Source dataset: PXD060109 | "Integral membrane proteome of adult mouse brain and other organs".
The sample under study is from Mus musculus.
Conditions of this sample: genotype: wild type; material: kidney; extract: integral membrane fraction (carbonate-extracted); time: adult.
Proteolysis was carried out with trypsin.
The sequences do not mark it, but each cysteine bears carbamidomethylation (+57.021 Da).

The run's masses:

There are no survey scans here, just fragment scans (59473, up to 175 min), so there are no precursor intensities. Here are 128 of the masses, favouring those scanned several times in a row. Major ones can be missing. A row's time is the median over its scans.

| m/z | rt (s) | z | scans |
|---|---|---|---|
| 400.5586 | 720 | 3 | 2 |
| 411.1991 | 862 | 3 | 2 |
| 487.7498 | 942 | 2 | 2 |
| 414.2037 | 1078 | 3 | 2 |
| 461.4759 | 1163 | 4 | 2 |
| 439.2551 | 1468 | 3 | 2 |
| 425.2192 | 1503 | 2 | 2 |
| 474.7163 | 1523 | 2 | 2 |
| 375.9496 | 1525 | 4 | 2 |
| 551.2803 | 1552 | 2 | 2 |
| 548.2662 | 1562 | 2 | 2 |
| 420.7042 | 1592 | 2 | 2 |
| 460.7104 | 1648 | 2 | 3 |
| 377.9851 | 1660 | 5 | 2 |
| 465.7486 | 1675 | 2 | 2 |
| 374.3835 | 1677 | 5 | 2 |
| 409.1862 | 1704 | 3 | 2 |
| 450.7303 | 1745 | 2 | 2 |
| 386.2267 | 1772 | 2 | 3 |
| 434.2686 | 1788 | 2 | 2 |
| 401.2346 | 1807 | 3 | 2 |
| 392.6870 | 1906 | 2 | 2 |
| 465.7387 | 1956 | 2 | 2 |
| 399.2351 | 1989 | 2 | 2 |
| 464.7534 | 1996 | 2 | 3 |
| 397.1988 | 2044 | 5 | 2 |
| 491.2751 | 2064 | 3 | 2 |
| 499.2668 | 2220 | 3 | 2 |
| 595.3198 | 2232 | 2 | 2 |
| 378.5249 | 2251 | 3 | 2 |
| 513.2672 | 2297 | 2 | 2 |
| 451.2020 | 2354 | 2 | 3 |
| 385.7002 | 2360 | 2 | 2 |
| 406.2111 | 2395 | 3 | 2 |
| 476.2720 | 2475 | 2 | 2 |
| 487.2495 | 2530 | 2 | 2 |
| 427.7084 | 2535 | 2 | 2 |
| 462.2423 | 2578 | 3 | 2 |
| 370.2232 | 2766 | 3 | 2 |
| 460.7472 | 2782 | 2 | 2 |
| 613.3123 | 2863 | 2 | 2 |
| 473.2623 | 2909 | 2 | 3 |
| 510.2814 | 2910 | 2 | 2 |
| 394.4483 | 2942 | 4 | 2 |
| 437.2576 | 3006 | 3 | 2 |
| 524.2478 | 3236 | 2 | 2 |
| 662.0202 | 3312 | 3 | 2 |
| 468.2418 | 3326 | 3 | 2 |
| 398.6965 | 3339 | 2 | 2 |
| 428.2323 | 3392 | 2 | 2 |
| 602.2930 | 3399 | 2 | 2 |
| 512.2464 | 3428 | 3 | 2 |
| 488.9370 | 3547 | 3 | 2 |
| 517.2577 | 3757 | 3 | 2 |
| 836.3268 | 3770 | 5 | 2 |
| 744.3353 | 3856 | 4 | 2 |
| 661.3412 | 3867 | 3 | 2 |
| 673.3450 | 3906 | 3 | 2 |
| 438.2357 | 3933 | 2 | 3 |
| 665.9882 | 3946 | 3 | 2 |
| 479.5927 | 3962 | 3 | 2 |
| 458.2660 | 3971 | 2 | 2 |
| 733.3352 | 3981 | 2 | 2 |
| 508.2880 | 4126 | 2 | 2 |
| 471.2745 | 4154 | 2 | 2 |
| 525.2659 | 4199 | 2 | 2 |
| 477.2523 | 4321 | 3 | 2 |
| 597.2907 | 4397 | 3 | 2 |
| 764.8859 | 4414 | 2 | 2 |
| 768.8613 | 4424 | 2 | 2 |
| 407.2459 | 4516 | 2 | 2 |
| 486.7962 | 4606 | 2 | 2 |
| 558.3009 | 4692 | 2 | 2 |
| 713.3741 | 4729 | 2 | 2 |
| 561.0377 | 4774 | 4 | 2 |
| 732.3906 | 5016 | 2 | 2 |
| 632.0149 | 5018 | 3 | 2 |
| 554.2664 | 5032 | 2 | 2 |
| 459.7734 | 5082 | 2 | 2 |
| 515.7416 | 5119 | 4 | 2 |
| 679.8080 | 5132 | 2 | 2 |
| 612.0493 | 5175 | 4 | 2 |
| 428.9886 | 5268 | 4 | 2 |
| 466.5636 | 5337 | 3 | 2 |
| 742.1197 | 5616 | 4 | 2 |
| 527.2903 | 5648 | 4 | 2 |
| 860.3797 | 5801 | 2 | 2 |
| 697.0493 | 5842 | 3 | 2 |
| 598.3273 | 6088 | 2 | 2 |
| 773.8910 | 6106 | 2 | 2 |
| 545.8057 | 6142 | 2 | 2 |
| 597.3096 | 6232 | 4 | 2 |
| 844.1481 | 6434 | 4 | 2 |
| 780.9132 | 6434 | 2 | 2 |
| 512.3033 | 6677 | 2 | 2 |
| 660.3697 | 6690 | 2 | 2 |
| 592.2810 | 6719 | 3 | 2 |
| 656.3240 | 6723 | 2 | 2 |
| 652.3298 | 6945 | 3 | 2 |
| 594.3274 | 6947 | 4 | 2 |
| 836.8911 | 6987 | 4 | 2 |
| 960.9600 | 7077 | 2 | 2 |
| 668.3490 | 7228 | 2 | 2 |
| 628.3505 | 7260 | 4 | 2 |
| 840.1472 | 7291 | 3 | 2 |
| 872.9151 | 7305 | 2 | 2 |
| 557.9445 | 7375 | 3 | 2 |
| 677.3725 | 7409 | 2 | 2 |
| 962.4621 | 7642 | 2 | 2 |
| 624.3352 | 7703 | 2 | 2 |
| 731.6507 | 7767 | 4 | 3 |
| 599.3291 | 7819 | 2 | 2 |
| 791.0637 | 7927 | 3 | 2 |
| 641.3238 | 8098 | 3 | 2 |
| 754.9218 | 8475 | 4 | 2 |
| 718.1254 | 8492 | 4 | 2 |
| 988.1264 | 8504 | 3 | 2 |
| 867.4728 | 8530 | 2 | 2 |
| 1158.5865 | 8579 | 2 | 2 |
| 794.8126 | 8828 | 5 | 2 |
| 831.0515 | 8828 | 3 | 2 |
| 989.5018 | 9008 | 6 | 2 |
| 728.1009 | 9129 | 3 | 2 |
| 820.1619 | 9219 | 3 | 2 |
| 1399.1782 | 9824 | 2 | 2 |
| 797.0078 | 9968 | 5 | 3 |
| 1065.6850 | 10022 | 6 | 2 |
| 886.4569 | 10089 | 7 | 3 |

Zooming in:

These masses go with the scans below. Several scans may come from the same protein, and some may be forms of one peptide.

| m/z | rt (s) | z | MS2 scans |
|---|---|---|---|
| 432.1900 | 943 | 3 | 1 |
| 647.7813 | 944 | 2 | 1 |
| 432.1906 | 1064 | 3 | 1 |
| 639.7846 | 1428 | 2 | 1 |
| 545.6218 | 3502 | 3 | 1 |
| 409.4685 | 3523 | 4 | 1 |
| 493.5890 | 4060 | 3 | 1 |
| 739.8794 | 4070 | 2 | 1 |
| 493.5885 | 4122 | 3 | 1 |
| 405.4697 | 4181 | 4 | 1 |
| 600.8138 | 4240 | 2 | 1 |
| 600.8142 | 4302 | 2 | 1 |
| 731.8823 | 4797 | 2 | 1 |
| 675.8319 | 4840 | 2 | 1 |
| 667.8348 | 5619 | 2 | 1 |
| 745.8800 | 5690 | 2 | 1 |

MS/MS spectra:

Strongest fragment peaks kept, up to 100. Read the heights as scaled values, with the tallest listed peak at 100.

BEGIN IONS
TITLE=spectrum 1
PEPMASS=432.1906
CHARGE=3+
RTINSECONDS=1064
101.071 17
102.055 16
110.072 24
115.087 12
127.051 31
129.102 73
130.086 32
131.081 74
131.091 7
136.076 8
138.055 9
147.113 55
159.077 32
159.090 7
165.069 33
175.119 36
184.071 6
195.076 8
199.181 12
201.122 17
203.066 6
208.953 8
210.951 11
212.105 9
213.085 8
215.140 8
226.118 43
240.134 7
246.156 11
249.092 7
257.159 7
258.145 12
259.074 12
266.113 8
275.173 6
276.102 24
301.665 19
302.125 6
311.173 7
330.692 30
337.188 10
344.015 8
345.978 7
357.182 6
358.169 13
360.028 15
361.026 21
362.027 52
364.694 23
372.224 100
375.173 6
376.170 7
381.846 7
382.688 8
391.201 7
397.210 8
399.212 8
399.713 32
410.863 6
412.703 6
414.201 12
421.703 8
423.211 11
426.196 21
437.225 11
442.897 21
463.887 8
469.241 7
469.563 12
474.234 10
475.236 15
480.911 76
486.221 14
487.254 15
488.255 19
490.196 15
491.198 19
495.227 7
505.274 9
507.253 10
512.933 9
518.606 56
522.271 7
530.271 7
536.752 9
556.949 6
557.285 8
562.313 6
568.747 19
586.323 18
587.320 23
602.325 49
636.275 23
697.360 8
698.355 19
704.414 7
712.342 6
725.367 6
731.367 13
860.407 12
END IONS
Peak assignments: 131.081 (a(2)+), 129.102 (y(1)-H2O+), 147.113 (y(1)+), 602.325 (y(5)+), 130.086 (y(1)-NH3+), 159.077 (b(2)+), 301.665 (y(5)++), 568.747 (y(9)++), 102.055 (imm(E)), 486.221 (y(8)-H2O++), 731.367 (y(6)+), 860.407 (y(7)+), 536.752 (y(9)-CH4SO++), 505.274 (y(4)+), 421.703 (y(7)-H2O++), 495.227 (y(8)++), 131.091 (y(1)-NH3+ 13C), 357.182 (y(6)-H2O++)
Peptide: SAM[+15.9949]EEEPSRDK [99%]

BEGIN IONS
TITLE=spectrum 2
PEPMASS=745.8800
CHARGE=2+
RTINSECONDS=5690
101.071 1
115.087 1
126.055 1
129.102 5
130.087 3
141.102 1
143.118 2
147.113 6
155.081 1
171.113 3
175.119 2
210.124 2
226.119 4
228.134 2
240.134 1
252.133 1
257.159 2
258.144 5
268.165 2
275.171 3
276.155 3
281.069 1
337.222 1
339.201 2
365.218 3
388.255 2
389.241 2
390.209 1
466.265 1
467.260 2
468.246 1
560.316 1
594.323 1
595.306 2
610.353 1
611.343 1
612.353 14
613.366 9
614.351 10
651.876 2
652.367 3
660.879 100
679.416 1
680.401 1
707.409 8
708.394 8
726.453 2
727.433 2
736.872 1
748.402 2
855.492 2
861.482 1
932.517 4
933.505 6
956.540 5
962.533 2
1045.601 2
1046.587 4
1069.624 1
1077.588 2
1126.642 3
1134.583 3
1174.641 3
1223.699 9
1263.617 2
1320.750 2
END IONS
Peak assignments: no ion series assigned
Peptide: no peptide assigned

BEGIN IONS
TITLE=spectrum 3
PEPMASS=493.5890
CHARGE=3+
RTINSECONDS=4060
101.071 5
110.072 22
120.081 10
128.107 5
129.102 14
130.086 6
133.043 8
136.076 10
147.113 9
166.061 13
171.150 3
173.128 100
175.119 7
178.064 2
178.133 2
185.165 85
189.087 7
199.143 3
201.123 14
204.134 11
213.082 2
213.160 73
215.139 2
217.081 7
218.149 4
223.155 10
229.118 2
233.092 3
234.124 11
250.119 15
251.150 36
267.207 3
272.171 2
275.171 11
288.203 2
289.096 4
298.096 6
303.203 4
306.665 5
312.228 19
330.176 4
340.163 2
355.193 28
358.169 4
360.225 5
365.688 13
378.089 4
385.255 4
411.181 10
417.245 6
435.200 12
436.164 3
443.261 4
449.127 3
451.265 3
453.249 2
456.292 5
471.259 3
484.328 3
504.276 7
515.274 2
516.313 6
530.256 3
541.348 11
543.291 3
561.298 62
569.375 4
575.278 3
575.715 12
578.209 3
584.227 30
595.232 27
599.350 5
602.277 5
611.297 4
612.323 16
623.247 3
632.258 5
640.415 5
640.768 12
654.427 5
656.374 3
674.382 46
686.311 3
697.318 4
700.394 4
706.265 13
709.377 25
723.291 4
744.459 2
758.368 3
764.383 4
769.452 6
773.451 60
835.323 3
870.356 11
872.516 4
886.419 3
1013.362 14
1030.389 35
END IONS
Peak assignments: 175.119 (y(1)+), 516.313 (y(4)+), 599.350 (y(5)-CH4SO+), 602.277 (b(6)+), 700.394 (y(6)-CH4SO+), 288.203 (y(2)+)
Peptide: KAEGDTLTM[+15.9949]EVLR [90%]
Probably co-isolated: SLLHCFQCCGAK/3 at m/z 494.22, with 147.113 (y(1)+), 201.123 (b(2)+), 218.149 (y(2)+), 275.171 (y(3)+), 435.200 (y(4)+), 451.265 (b(4)+), 595.232 (y(5)+), 611.297 (b(5)+), 723.291 (y(6)+), 758.368 (b(6)+), 870.356 (y(7)+), 886.419 (b(7)+), 1030.389 (y(8)+)

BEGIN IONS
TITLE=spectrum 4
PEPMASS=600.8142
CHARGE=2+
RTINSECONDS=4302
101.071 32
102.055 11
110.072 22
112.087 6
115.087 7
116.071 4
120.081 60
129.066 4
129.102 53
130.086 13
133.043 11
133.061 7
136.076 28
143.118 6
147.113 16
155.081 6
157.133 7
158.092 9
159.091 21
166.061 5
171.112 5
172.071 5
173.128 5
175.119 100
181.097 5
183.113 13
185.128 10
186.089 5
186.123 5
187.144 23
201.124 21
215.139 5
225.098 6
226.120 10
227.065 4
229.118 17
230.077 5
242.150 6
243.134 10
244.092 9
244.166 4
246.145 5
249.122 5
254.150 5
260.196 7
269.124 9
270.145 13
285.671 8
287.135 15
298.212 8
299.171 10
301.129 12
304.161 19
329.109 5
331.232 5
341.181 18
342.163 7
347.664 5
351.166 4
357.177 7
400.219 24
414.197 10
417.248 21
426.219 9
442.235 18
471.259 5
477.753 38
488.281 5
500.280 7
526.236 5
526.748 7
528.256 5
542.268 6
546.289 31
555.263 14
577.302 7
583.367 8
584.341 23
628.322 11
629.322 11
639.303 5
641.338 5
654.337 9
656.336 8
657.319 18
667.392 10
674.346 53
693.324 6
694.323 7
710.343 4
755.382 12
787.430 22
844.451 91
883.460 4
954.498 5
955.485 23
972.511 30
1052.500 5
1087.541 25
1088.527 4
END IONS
Peak assignments: 175.119 (y(1)+), 844.451 (y(7)+), 674.346 (y(5)+), 477.753 (y(8)-H2O++), 101.071 (imm(Q)), 546.289 (y(4)+), 972.511 (y(8)+), 1087.541 (y(9)+), 400.219 (y(3)-NH3+), 955.485 (y(8)-NH3+), 787.430 (y(6)+), 417.248 (y(3)+), 201.124 (a(2)+), 304.161 (y(2)+), 657.319 (y(5)-NH3+), 229.118 (b(2)+), 287.135 (y(2)-NH3+), 102.055 (imm(E)), 299.171 (int(QGL)), 243.134 (int(EL)), 414.197 (b(4)+), 244.092 (int(DQ)), 158.092 (y(1)-NH3+), 656.336 (y(5)-H2O+), 357.177 (b(3)+), 242.150 (int(LQ)), 143.118 (int(GL-CO)), 112.087 (imm(R-NH3)), 954.498 (y(8)-H2O+), 171.112 (int(GL)), 215.139 (int(EL-CO)), 186.089 (int(QG))
Peptide: LDQGLQELQ[+0.9840]R [99%]

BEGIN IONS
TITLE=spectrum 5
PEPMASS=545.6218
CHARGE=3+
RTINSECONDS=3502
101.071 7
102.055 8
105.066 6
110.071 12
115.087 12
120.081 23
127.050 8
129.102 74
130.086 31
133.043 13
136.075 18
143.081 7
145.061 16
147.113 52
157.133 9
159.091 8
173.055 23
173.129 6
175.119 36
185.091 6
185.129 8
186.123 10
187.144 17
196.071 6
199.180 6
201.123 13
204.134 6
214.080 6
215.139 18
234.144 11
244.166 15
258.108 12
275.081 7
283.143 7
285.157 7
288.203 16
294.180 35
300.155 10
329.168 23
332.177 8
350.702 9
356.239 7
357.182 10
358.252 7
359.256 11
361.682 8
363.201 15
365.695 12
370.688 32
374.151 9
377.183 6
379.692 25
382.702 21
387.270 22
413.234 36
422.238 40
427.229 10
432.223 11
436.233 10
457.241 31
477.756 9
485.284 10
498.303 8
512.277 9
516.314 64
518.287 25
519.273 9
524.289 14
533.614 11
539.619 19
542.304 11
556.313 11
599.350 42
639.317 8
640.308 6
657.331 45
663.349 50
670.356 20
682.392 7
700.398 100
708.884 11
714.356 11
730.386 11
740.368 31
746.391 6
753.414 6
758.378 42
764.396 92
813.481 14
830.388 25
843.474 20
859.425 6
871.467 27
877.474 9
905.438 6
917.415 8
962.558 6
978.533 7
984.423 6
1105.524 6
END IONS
Against scan 3, this peptide measures about 156.10 Da heavier. Shared peaks include scan 3's y(1)+, y(2)+ and y(4)+. Moved by the same mass: scan 3's b(6)+ to 758.378 (b(7)+ here).
Peak assignments: 700.398 (y(6)-CH4SO+), 764.396 (y(6)+), 516.314 (y(4)+), 663.349 (y(5)+), 657.331 (b(6)+), 599.350 (y(5)-CH4SO+), 758.378 (b(7)+), 175.119 (y(1)+), 370.688 (b(7)-H2O++), 740.368 (b(7)-H2O+), 871.467 (b(8)+), 379.692 (b(7)++), 329.168 (b(6)++), 387.270 (y(3)+), 382.702 (y(6)++), 539.619 (precursor-H2O+++), 288.203 (y(2)+), 813.481 (y(7)-CH4SO+), 524.289 (b(5)-H2O+), 258.108 (int(AEG)), 730.386 (a(7)+), 542.304 (b(5)+), 436.233 (b(8)++), 485.284 (b(4)+), 427.229 (b(8)-H2O++), 477.756 (b(9)-H2O++), 877.474 (y(7)+), 350.702 (y(6)-CH4SO++), 102.055 (imm(E)), 639.317 (b(6)-H2O+), 332.177 (y(5)++), 498.303 (y(4)-H2O+), 978.533 (y(8)+), 356.239 (b(3)+), 640.308 (y(11)++), 746.391 (y(6)-H2O+)
Peptide: RKAEGDTLTM[+15.9949]EVLR [99%]
Probably co-isolated: DGSCNVYFK/2 at m/z 545.24, with 147.113 (y(1)+), 173.055 (b(2)+), 294.180 (y(2)+), 457.241 (y(3)+), 556.313 (y(4)+), 670.356 (y(5)+), 830.388 (y(6)+), 917.415 (y(7)+)

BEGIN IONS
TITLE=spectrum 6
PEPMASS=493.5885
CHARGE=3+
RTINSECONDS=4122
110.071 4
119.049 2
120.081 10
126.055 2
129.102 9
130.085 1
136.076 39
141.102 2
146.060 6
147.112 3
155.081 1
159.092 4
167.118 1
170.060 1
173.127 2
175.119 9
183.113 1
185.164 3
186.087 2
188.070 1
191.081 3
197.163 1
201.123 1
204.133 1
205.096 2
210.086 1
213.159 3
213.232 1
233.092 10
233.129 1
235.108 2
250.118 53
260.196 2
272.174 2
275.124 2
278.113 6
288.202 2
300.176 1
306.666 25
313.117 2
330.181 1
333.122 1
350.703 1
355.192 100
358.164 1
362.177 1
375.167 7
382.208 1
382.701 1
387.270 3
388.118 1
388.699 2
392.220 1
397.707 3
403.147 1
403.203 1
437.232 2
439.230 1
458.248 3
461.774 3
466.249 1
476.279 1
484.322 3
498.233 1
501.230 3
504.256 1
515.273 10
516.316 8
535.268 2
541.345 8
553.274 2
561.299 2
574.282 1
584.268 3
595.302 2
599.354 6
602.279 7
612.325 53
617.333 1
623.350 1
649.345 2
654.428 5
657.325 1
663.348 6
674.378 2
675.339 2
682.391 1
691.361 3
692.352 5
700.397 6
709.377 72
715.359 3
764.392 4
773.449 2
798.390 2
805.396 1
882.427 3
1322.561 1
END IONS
Same precursor as scan 3. The peaks in common include that scan's b(6)+, y(1)+, y(2)+ and y(4)+.
Peak assignments: 175.119 (y(1)+), 516.316 (y(4)+), 602.279 (b(6)+), 700.397 (y(6)-CH4SO+), 599.354 (y(5)-CH4SO+), 663.348 (y(5)+), 764.392 (y(6)+), 715.359 (b(7)+), 501.230 (b(5)+), 584.268 (b(6)-H2O+), 387.270 (y(3)+), 798.390 (b(8)-H2O+), 288.202 (y(2)+), 382.701 (y(6)++), 574.282 (a(6)+), 350.703 (y(6)-CH4SO++), 183.113 (b(2)-NH3+)
Peptide: KAEGDTLTM[+15.9949]EVLR [90%]

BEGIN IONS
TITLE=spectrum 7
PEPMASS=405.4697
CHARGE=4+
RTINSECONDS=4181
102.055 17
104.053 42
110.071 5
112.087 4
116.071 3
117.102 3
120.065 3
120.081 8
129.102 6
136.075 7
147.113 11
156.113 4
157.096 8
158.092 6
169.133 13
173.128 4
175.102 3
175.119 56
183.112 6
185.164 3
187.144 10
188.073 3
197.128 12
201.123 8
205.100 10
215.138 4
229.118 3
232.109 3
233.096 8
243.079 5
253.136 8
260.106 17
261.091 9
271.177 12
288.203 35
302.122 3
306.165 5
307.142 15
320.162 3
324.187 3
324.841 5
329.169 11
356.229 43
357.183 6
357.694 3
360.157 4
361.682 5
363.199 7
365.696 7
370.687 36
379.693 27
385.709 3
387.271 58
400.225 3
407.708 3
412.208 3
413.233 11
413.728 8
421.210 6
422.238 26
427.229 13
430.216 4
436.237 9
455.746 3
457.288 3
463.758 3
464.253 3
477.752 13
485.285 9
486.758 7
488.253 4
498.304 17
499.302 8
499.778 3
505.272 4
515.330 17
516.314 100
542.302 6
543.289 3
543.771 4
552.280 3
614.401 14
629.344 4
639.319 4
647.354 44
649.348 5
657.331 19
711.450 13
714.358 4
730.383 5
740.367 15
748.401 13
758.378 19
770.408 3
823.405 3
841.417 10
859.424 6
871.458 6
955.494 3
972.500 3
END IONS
Compared with scan 5, the neutral mass is about 15.99 Da lighter. The peaks in common include scan 5's b(7)+, b(7)++, b(8)+, b(8)++, y(1)+, y(2)+, y(3)+ and y(4)+. Moved by the same mass: scan 5's y(5)+ to 647.354, y(6)+ to 748.401.
Peak assignments: 516.314 (y(4)+), 387.271 (y(3)+), 175.119 (y(1)+), 647.354 (y(5)+), 104.053 (imm(M)), 370.687 (b(7)-H2O++), 288.203 (y(2)+), 379.693 (b(7)++), 422.238 (y(7)-H2O++), 657.331 (b(6)+), 758.378 (b(7)+), 498.304 (y(4)-H2O+), 102.055 (imm(E)), 740.367 (b(7)-H2O+), 748.401 (y(6)+), 427.229 (b(8)-H2O++), 477.752 (b(9)-H2O++), 271.177 (y(2)-NH3+), 197.128 (int(TL-H2O)), 329.169 (b(6)++), 187.144 (int(TL-CO)), 205.100 (int(TM-CO)), 436.237 (b(8)++), 485.285 (b(4)+), 261.091 (int(ME)), 233.096 (int(TM)), 201.123 (int(EV-CO)), 365.696 (y(6)-H2O++), 486.758 (b(9)++), 158.092 (y(1)-NH3+), 871.458 (b(8)+), 542.302 (b(5)+), 730.383 (y(6)-H2O+), 243.079 (int(ME-H2O)), 324.841 (b(9)+++), 112.087 (imm(R-NH3)), 488.253 (y(13)+++), 215.138 (int(TL)), 639.319 (b(6)-H2O+), 629.344 (y(5)-H2O+), 714.358 (b(13)-NH3++), 543.771 (b(10)-NH3++), 360.157 (int(MEV)), 955.494 (b(9)-NH3+), 320.162 (b(6)-H2O++), 552.280 (b(10)++), 229.118 (int(EV)), 457.288 (a(4)+)
Peptide: RKAEGDTLTMEVLR [99%]

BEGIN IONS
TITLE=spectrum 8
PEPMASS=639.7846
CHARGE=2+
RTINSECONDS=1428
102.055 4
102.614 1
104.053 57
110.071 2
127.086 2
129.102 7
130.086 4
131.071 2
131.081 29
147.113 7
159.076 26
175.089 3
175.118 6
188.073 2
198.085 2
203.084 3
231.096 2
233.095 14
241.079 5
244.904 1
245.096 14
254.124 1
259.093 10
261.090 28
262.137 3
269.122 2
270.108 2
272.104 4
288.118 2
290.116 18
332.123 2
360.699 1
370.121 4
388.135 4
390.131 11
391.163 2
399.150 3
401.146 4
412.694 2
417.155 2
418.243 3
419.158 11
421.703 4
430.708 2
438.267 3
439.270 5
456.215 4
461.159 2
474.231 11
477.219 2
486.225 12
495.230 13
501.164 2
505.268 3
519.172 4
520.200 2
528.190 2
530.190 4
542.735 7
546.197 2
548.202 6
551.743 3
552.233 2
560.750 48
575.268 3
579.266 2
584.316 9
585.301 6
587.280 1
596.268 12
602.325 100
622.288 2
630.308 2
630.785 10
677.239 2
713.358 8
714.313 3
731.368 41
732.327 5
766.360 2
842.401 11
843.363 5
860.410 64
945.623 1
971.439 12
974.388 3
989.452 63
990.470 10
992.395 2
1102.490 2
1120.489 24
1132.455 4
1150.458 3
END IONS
Relative to scan 1, the neutral mass is about 16.00 Da lighter. Recurring here: that scan's b(2)+, y(1)+, y(4)+, y(5)+, y(6)+, y(7)+ and y(8)++. Shifted by that mass, divided by the ion's charge: that scan's y(9)++ to 560.750.
Peak assignments: 602.325 (y(5)+), 860.410 (y(7)+), 989.452 (y(8)+), 104.053 (imm(M)), 560.750 (y(9)++), 731.368 (y(6)+), 131.081 (a(2)+), 261.090 (int(ME)), 159.076 (b(2)+), 1120.489 (y(9)+), 290.116 (b(3)+), 233.095 (int(ME-CO)), 495.230 (y(8)++), 486.225 (y(8)-H2O++), 596.268 (y(10)++), 971.439 (y(8)-H2O+), 390.131 (int(MEE)), 419.158 (b(4)+), 842.401 (y(7)-H2O+), 630.785 (precursor-H2O++), 259.093 (int(EE)), 584.316 (y(5)-H2O+), 713.358 (y(6)-H2O+), 147.113 (y(1)+), 129.102 (y(1)-H2O+), 585.301 (y(5)-NH3+), 548.202 (b(5)+), 241.079 (int(EE-H2O)), 1132.455 (b(10)+), 421.703 (y(7)-H2O++), 388.135 (int(EEE)), 130.086 (y(1)-NH3+), 102.055 (imm(E)), 519.172 (int(MEEE)), 530.190 (b(5)-H2O+), 401.146 (b(4)-H2O+), 272.104 (b(3)-H2O+), 370.121 (int(EEE-H2O)), 505.268 (y(4)+), 551.743 (y(9)-H2O++), 262.137 (y(2)+), 175.089 (int(AM-CO)), 203.084 (int(AM)), 418.243 (y(3)+), 430.708 (y(7)++), 677.239 (b(6)+), 231.096 (int(EE-CO)), 552.233 (y(9)-NH3++), 1102.490 (y(9)-H2O+), 391.163 (a(4)+)
Peptide: SAMEEEPSRDK [99%]

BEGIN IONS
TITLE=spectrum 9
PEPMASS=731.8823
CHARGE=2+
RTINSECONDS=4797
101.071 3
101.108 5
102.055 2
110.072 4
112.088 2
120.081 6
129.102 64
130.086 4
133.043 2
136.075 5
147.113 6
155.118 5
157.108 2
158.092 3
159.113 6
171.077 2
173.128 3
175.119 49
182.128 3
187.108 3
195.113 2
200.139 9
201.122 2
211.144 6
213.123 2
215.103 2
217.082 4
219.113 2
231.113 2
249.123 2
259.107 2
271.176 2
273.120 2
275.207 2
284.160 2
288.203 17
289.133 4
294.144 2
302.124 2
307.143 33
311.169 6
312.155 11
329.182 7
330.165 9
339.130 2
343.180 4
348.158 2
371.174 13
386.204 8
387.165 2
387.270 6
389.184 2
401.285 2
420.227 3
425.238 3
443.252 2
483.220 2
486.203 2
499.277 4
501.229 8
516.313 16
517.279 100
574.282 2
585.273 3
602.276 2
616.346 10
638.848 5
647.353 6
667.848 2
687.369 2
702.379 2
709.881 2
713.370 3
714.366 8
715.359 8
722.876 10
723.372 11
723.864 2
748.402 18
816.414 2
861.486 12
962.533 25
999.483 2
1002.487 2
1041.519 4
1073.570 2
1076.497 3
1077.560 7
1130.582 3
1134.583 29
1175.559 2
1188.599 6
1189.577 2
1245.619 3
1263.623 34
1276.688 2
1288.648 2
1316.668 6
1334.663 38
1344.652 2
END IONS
Against scan 6, the neutral mass is about 15.99 Da lighter. Shared peaks include that scan's b(5)+, b(6)+, b(7)+, y(1)+, y(2)+, y(3)+ and y(4)+. Shifted by that mass: scan 6's y(5)+ to 647.353, y(6)+ to 748.402.
Peak assignments: 175.119 (y(1)+), 1334.663 (y(12)+), 1263.623 (y(11)+), 1134.583 (y(10)+), 962.533 (y(8)+), 748.402 (y(6)+), 288.203 (y(2)+), 516.313 (y(4)+), 861.486 (y(7)+), 723.372 (precursor-NH3++), 312.155 (b(3)-NH3+), 722.876 (precursor-H2O++), 200.139 (b(2)+), 330.165 (int(DTL)), 501.229 (b(5)+), 715.359 (b(7)+), 386.204 (b(4)+), 329.182 (b(3)+), 1077.560 (y(9)+), 311.169 (b(3)-H2O+), 647.353 (y(5)+), 387.270 (y(3)+), 101.108 (a(1)+), 217.082 (int(DT)), 1245.619 (y(11)-H2O+), 182.128 (b(2)-H2O+), 1076.497 (b(10)+), 158.092 (y(1)-NH3+), 271.176 (y(2)-NH3+), 112.088 (imm(R-NH3)), 102.055 (imm(E)), 157.108 (y(1)-H2O+), 687.369 (a(7)+), 1175.559 (b(11)+), 483.220 (b(5)-H2O+), 602.276 (b(6)+), 574.282 (a(6)+), 1288.648 (b(12)+), 816.414 (b(8)+)
Peptide: KAEGDTLTMEVLR [99%]

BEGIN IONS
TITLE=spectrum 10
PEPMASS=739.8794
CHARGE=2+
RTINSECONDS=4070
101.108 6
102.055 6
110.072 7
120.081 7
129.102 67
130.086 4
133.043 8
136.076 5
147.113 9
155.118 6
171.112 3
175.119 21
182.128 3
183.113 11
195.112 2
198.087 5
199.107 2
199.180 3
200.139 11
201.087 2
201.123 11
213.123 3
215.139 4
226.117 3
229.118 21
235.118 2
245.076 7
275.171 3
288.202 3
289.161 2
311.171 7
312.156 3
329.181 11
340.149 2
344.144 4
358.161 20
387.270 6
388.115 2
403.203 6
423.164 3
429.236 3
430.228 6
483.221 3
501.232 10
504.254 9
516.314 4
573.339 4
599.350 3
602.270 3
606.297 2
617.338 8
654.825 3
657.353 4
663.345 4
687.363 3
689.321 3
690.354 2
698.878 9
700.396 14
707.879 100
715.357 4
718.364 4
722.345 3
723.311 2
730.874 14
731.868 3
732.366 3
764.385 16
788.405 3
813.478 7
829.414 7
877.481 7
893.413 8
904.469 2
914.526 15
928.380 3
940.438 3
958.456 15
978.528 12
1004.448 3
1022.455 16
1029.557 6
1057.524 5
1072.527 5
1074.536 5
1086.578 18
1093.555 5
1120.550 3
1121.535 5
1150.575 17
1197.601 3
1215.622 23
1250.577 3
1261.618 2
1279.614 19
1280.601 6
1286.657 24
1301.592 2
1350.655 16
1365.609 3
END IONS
Same neutral mass as scan 6, at another charge. Shared peaks include that scan's b(6)+, b(7)+, y(1)+, y(2)+, y(3)+, y(4)+, y(5)+ and y(6)+.
Peak assignments: 707.879 (precursor-CH4SO++), 1286.657 (y(12)-CH4SO+), 1215.622 (y(11)-CH4SO+), 175.119 (y(1)+), 1279.614 (y(11)+), 1086.578 (y(10)-CH4SO+), 1150.575 (y(10)+), 1350.655 (y(12)+), 764.385 (y(6)+), 914.526 (y(8)-CH4SO+), 730.874 (precursor-H2O++), 700.396 (y(6)-CH4SO+), 978.528 (y(8)+), 200.139 (b(2)+), 329.181 (b(3)+), 183.113 (b(2)-NH3+), 501.232 (b(5)+), 311.171 (b(3)-H2O+), 877.481 (y(7)+), 813.478 (y(7)-CH4SO+), 102.055 (imm(E)), 1029.557 (y(9)-CH4SO+), 387.270 (y(3)+), 101.108 (a(1)+), 1093.555 (y(9)+), 516.314 (y(4)+), 715.357 (b(7)+), 663.345 (y(5)+), 182.128 (b(2)-H2O+), 312.156 (b(3)-NH3+), 602.270 (b(6)+), 599.350 (y(5)-CH4SO+), 483.221 (b(5)-H2O+), 687.363 (a(7)+), 288.202 (y(2)+), 1261.618 (y(11)-H2O+)
Peptide: KAEGDTLTM[+15.9949]EVLR [99%]
Probably co-isolated: IDEVEEM[+15.9949]LTNNR/2 at m/z 739.84, with 229.118 (b(2)+), 289.161 (y(2)+), 358.161 (b(3)+), 403.203 (y(3)+), 504.254 (y(4)+), 617.338 (y(5)+), 893.413 (y(7)+), 1022.455 (y(8)+)

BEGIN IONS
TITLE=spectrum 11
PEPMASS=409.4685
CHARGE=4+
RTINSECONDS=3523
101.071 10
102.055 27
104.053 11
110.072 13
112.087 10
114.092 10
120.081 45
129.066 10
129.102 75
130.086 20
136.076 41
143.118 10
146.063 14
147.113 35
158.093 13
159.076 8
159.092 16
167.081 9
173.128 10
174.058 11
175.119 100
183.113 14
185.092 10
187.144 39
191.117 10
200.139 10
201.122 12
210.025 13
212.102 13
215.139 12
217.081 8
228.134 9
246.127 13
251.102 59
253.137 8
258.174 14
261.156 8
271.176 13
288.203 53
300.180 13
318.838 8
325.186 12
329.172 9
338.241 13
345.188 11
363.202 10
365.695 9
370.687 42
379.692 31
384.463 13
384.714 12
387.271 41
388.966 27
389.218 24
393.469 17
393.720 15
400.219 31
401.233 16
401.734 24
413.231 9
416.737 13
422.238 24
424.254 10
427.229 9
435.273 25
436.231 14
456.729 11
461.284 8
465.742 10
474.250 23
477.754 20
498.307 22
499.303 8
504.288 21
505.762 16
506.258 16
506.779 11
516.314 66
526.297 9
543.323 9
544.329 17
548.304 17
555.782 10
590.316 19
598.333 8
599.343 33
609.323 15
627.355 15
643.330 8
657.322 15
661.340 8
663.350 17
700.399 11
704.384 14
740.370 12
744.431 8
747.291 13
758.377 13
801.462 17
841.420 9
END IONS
Same neutral mass as scan 5, in a different charge state and at about the same time. The peaks in common include that scan's b(7)+, b(7)++, b(8)++, y(1)+, y(2)+, y(3)+, y(4)+ and y(5)+.
Peak assignments: 175.119 (y(1)+), 516.314 (y(4)+), 288.203 (y(2)+), 370.687 (b(7)-H2O++), 387.271 (y(3)+), 379.692 (b(7)++), 102.055 (imm(E)), 498.307 (y(4)-H2O+), 477.754 (b(9)-H2O++), 393.469 (precursor-CH4SO++++), 663.350 (y(5)+), 393.720 (precursor-CH4SO++++ 13C), 436.231 (b(8)++), 758.377 (b(7)+), 158.093 (y(1)-NH3+), 271.176 (y(2)-NH3+), 740.370 (b(7)-H2O+), 700.399 (y(6)-CH4SO+), 104.053 (imm(M)), 112.087 (imm(R-NH3)), 427.229 (b(8)-H2O++), 329.172 (b(6)++)
Peptide: RKAEGDTLTM[+15.9949]EVLR [99%]

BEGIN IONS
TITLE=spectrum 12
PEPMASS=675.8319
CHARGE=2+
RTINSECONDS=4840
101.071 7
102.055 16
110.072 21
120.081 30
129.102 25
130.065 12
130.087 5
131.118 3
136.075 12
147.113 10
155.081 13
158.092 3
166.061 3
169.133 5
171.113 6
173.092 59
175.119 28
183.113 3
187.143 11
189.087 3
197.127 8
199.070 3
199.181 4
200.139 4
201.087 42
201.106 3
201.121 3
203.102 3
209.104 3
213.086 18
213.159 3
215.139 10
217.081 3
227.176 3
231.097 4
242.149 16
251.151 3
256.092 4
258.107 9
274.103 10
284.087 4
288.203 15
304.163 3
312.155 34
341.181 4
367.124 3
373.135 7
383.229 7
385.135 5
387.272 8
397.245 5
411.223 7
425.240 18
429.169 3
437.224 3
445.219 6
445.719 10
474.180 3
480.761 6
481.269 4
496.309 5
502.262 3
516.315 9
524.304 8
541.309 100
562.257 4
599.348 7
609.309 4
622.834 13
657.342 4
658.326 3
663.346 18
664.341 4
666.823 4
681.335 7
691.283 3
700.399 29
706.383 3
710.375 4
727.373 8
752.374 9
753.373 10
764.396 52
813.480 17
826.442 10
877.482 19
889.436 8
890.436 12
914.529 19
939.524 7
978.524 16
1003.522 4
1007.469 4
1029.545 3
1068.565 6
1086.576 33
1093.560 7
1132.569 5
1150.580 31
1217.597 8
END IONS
Against scan 6, the neutral mass is about 128.09 Da lighter. The peaks in common include scan 6's y(1)+, y(2)+, y(3)+, y(4)+, y(5)+ and y(6)+. Shifted by that mass: scan 6's b(5)+ to 373.135 (b(4)+ here), b(6)+ to 474.180 (b(5)+ here).
Peak assignments: 173.092 (a(2)+), 764.396 (y(6)+), 201.087 (b(2)+), 1086.576 (y(10)-CH4SO+), 1150.580 (y(10)+), 700.399 (y(6)-CH4SO+), 175.119 (y(1)+), 877.482 (y(7)+), 914.529 (y(8)-CH4SO+), 663.346 (y(5)+), 813.480 (y(7)-CH4SO+), 102.055 (imm(E)), 978.524 (y(8)+), 288.203 (y(2)+), 274.103 (int(GDT)), 258.107 (b(3)+), 516.315 (y(4)+), 387.272 (y(3)+), 599.348 (y(5)-CH4SO+), 1093.560 (y(9)+), 373.135 (b(4)+), 480.761 (y(8)-H2O++), 1132.569 (y(10)-H2O+), 256.092 (int(GDT-H2O)), 666.823 (precursor-H2O++), 474.180 (b(5)+), 158.092 (y(1)-NH3+)
Peptide: AEGDTLTM[+15.9949]EVLR [99%]

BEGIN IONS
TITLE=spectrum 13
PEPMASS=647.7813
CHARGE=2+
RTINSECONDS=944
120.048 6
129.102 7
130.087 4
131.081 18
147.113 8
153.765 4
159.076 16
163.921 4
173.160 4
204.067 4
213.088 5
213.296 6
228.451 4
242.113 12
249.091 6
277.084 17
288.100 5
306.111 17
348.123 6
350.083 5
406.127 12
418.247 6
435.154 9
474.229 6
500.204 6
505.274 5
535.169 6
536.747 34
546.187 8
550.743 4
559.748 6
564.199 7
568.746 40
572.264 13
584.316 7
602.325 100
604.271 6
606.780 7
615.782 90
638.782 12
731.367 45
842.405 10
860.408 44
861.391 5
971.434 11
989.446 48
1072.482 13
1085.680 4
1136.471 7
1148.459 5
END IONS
Same neutral mass as scan 1, at another charge, but 2 min earlier. The peaks in common include scan 1's b(2)+, y(1)+, y(4)+, y(5)+, y(6)+, y(7)+ and y(9)++.
Peak assignments: 602.325 (y(5)+), 615.782 (precursor-CH4SO++), 989.446 (y(8)+), 731.367 (y(6)+), 860.408 (y(7)+), 568.746 (y(9)++), 536.747 (y(9)-CH4SO++), 131.081 (a(2)+), 277.084 (int(M[+15.9949]E)), 306.111 (b(3)+), 159.076 (b(2)+), 572.264 (y(10)-CH4SO++), 1072.482 (y(9)-CH4SO+), 242.113 (b(3)-CH4SO+), 638.782 (precursor-H2O++), 406.127 (int(M[+15.9949]EE)), 971.434 (y(8)-H2O+), 842.405 (y(7)-H2O+), 435.154 (b(4)+), 147.113 (y(1)+), 546.187 (b(5)-H2O+), 564.199 (b(5)+), 584.316 (y(5)-H2O+), 1136.471 (y(9)+), 129.102 (y(1)-H2O+), 559.748 (y(9)-H2O++), 418.247 (y(3)+), 249.091 (int(M[+15.9949]E-CO)), 348.123 (int(AM[+15.9949]E)), 535.169 (int(M[+15.9949]EEE)), 604.271 (y(10)++), 1148.459 (b(10)+), 288.100 (b(3)-H2O+), 505.274 (y(4)+), 130.087 (y(1)-NH3+)
Peptide: SAM[+15.9949]EEEPSRDK [99%]

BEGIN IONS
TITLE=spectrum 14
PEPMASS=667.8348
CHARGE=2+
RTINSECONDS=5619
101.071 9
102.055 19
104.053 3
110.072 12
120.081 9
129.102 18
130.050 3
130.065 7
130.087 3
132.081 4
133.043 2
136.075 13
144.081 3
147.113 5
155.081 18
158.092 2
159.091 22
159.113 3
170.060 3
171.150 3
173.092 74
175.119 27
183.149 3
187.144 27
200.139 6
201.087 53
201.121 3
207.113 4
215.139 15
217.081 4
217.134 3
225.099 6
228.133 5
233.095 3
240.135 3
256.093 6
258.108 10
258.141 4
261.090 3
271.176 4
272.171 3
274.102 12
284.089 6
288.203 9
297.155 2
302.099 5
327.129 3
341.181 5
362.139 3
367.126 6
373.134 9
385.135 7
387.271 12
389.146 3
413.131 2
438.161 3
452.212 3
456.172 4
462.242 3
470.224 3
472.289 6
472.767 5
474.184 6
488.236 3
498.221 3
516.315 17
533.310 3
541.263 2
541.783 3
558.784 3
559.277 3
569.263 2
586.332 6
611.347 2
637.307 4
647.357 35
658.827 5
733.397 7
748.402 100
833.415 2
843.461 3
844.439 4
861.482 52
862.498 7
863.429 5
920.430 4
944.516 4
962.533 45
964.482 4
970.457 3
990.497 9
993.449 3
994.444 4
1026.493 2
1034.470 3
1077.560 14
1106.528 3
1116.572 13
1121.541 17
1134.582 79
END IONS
Relative to scan 12, this peptide measures about 15.99 Da lighter. The peaks in common include that scan's b(2)+, b(3)+, b(4)+, b(5)+, y(1)+, y(2)+, y(3)+ and y(4)+. Moved by the same mass: scan 12's y(5)+ to 647.357, y(6)+ to 748.402, y(7)+ to 861.482, y(8)+ to 962.533, y(9)+ to 1077.560.
Peak assignments: 748.402 (y(6)+), 1134.582 (y(10)+), 173.092 (a(2)+), 201.087 (b(2)+), 861.482 (y(7)+), 962.533 (y(8)+), 647.357 (y(5)+), 175.119 (y(1)+), 102.055 (imm(E)), 516.315 (y(4)+), 1077.560 (y(9)+), 1116.572 (y(10)-H2O+), 387.271 (y(3)+), 274.102 (int(GDT)), 258.108 (b(3)+), 288.203 (y(2)+), 373.134 (b(4)+), 284.089 (int(EGD-H2O)), 256.093 (int(GDT-H2O)), 474.184 (b(5)+), 302.099 (int(EGD)), 472.767 (y(8)-H2O++), 658.827 (precursor-H2O++), 217.081 (int(DT)), 271.176 (y(2)-NH3+), 456.172 (b(5)-H2O+), 944.516 (y(8)-H2O+), 362.139 (int(TME)), 104.053 (imm(M)), 261.090 (int(ME)), 233.095 (int(TM)), 558.784 (y(10)-H2O++), 559.277 (y(10)-NH3++), 158.092 (y(1)-NH3+)
Peptide: AEGDTLTMEVLR [99%]
Probably co-isolated: TIMEQFNPSLR/2 at m/z 668.34, with 215.139 (b(2)+), 472.289 (y(4)+), 586.332 (y(5)+), 733.397 (y(6)+), 990.497 (y(8)+), 1121.541 (y(9)+)

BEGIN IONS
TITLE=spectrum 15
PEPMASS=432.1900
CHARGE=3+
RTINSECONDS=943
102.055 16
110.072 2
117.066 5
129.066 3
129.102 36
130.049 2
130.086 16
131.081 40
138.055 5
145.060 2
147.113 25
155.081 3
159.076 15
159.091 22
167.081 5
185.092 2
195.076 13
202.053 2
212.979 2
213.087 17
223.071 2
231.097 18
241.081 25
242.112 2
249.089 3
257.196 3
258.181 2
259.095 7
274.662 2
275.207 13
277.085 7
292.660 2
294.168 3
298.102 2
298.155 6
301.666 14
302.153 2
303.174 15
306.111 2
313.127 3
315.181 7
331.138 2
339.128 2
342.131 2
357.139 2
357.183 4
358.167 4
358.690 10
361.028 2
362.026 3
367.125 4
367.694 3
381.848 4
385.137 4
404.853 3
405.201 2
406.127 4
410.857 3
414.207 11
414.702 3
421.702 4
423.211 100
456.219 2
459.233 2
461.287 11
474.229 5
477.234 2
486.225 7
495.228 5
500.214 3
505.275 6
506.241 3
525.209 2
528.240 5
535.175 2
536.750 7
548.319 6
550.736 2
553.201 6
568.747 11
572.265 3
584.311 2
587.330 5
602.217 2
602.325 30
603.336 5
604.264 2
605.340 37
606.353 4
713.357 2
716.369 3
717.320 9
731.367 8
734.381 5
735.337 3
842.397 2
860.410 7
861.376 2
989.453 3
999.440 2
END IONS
The same neutral mass as scan 13, in a different charge state and at about the same time. Shared peaks include scan 13's y(1)+, y(4)+, y(5)+, y(6)+, y(7)+, y(8)+, y(9)++ and y(10)++.
Peak assignments: 131.081 (a(2)+), 129.102 (y(1)-H2O+), 602.325 (y(5)+), 147.113 (y(1)+), 102.055 (imm(E)), 130.086 (y(1)-NH3+), 159.076 (b(2)+), 301.666 (y(5)++), 568.747 (y(9)++), 731.367 (y(6)+), 486.225 (y(8)-H2O++), 860.410 (y(7)+), 536.750 (y(9)-CH4SO++), 505.275 (y(4)+), 495.228 (y(8)++), 357.183 (y(6)-H2O++), 421.702 (y(7)-H2O++), 406.127 (int(M[+15.9949]EE)), 410.857 (precursor-CH4SO+++), 572.265 (y(10)-CH4SO++), 989.453 (y(8)+), 584.311 (y(5)-H2O+), 306.111 (b(3)+), 842.397 (y(7)-H2O+), 713.357 (y(6)-H2O+), 456.219 (int(PSRD)), 604.264 (y(10)++), 292.660 (y(5)-H2O++), 242.112 (b(3)-CH4SO+)
Peptide: SAM[+15.9949]EEEPSRDK [99%]
Probably co-isolated: EEGSWKK/2 at m/z 432.22, with 275.207 (y(2)+), 461.287 (y(3)+), 548.319 (y(4)+), 605.340 (y(5)+), 717.320 (b(6)+), 734.381 (y(6)+)

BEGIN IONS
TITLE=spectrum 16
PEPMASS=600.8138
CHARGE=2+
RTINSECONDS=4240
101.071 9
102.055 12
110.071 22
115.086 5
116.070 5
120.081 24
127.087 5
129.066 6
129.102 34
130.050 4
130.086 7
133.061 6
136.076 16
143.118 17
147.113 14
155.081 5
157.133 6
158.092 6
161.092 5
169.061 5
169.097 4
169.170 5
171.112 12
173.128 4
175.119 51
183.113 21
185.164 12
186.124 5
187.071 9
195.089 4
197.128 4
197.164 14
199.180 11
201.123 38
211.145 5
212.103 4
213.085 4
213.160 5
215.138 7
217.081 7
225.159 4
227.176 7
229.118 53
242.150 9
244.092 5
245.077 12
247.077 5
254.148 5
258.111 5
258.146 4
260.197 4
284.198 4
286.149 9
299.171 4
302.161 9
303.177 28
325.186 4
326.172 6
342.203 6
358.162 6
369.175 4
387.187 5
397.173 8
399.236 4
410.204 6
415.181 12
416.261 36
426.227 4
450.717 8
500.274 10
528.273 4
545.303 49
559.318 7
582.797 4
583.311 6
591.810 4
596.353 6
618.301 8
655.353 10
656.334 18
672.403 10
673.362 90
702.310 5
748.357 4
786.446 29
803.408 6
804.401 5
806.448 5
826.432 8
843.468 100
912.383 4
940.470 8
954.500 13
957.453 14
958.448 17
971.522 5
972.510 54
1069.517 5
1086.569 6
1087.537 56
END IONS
Same precursor as scan 4. A modification may sit on another residue here, which would move the fragments between the two sites. Shared peaks include that scan's b(2)+, y(1)+, y(8)+ and y(9)+.
Peak assignments: 843.468 (y(7)+), 673.362 (y(5)+), 1087.537 (y(9)+), 972.510 (y(8)+), 229.118 (b(2)+), 175.119 (y(1)+), 545.303 (y(4)+), 201.123 (a(2)+), 416.261 (y(3)+), 786.446 (y(6)+), 303.177 (y(2)+), 143.118 (int(GL-CO)), 954.500 (y(8)-H2O+), 171.112 (int(GL)), 102.055 (imm(E)), 415.181 (b(4)+), 245.077 (int(DQ[+0.9840])), 655.353 (y(5)-H2O+), 286.149 (y(2)-NH3+), 242.150 (int(LQ)), 187.071 (int(Q[+0.9840]G)), 101.071 (imm(Q)), 397.173 (b(4)-H2O+), 217.081 (int(DQ[+0.9840]-CO)), 158.092 (y(1)-NH3+), 358.162 (b(3)+), 1069.517 (y(9)-H2O+), 387.187 (a(4)+), 299.171 (int(GLQ)), 399.236 (y(3)-NH3+), 591.810 (precursor-H2O++)
Peptide: LDQ[+0.9840]GLQELQR [99%]

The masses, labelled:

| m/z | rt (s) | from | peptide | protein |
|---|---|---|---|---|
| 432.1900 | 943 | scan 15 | SAM[+15.9949]EEEPSRDK | Slc22a12 |
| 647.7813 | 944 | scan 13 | SAM[+15.9949]EEEPSRDK | Slc22a12 |
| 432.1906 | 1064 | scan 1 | SAM[+15.9949]EEEPSRDK | Slc22a12 |
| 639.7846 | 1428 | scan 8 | SAMEEEPSRDK | Slc22a12 |
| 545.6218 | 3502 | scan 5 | RKAEGDTLTM[+15.9949]EVLR | Slc22a12 |
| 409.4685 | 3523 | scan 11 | RKAEGDTLTM[+15.9949]EVLR | Slc22a12 |
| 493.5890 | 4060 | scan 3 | KAEGDTLTM[+15.9949]EVLR | Slc22a12 |
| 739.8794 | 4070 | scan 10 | KAEGDTLTM[+15.9949]EVLR | Slc22a12 |
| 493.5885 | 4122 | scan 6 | KAEGDTLTM[+15.9949]EVLR | Slc22a12 |
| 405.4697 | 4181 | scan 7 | RKAEGDTLTMEVLR | Slc22a12 |
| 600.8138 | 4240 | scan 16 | LDQ[+0.9840]GLQELQR | Slc22a12 |
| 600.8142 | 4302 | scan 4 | LDQGLQELQ[+0.9840]R | Slc22a12 |
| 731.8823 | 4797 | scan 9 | KAEGDTLTMEVLR | Slc22a12 |
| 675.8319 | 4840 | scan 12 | AEGDTLTM[+15.9949]EVLR | Slc22a12 |
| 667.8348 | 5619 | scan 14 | AEGDTLTMEVLR | Slc22a12 |
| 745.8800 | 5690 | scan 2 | unlabelled | - |

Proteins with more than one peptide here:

- Scans 1, 3, 4, 5, 6, 7, 8, 9, 10, 11, 12, 13, 14, 15 and 16: 5 peptides of Solute carrier family 22 member 12 (Slc22a12, Q8CFZ5). These scans cover residues 292-301 and 308-332 of its 553 residues.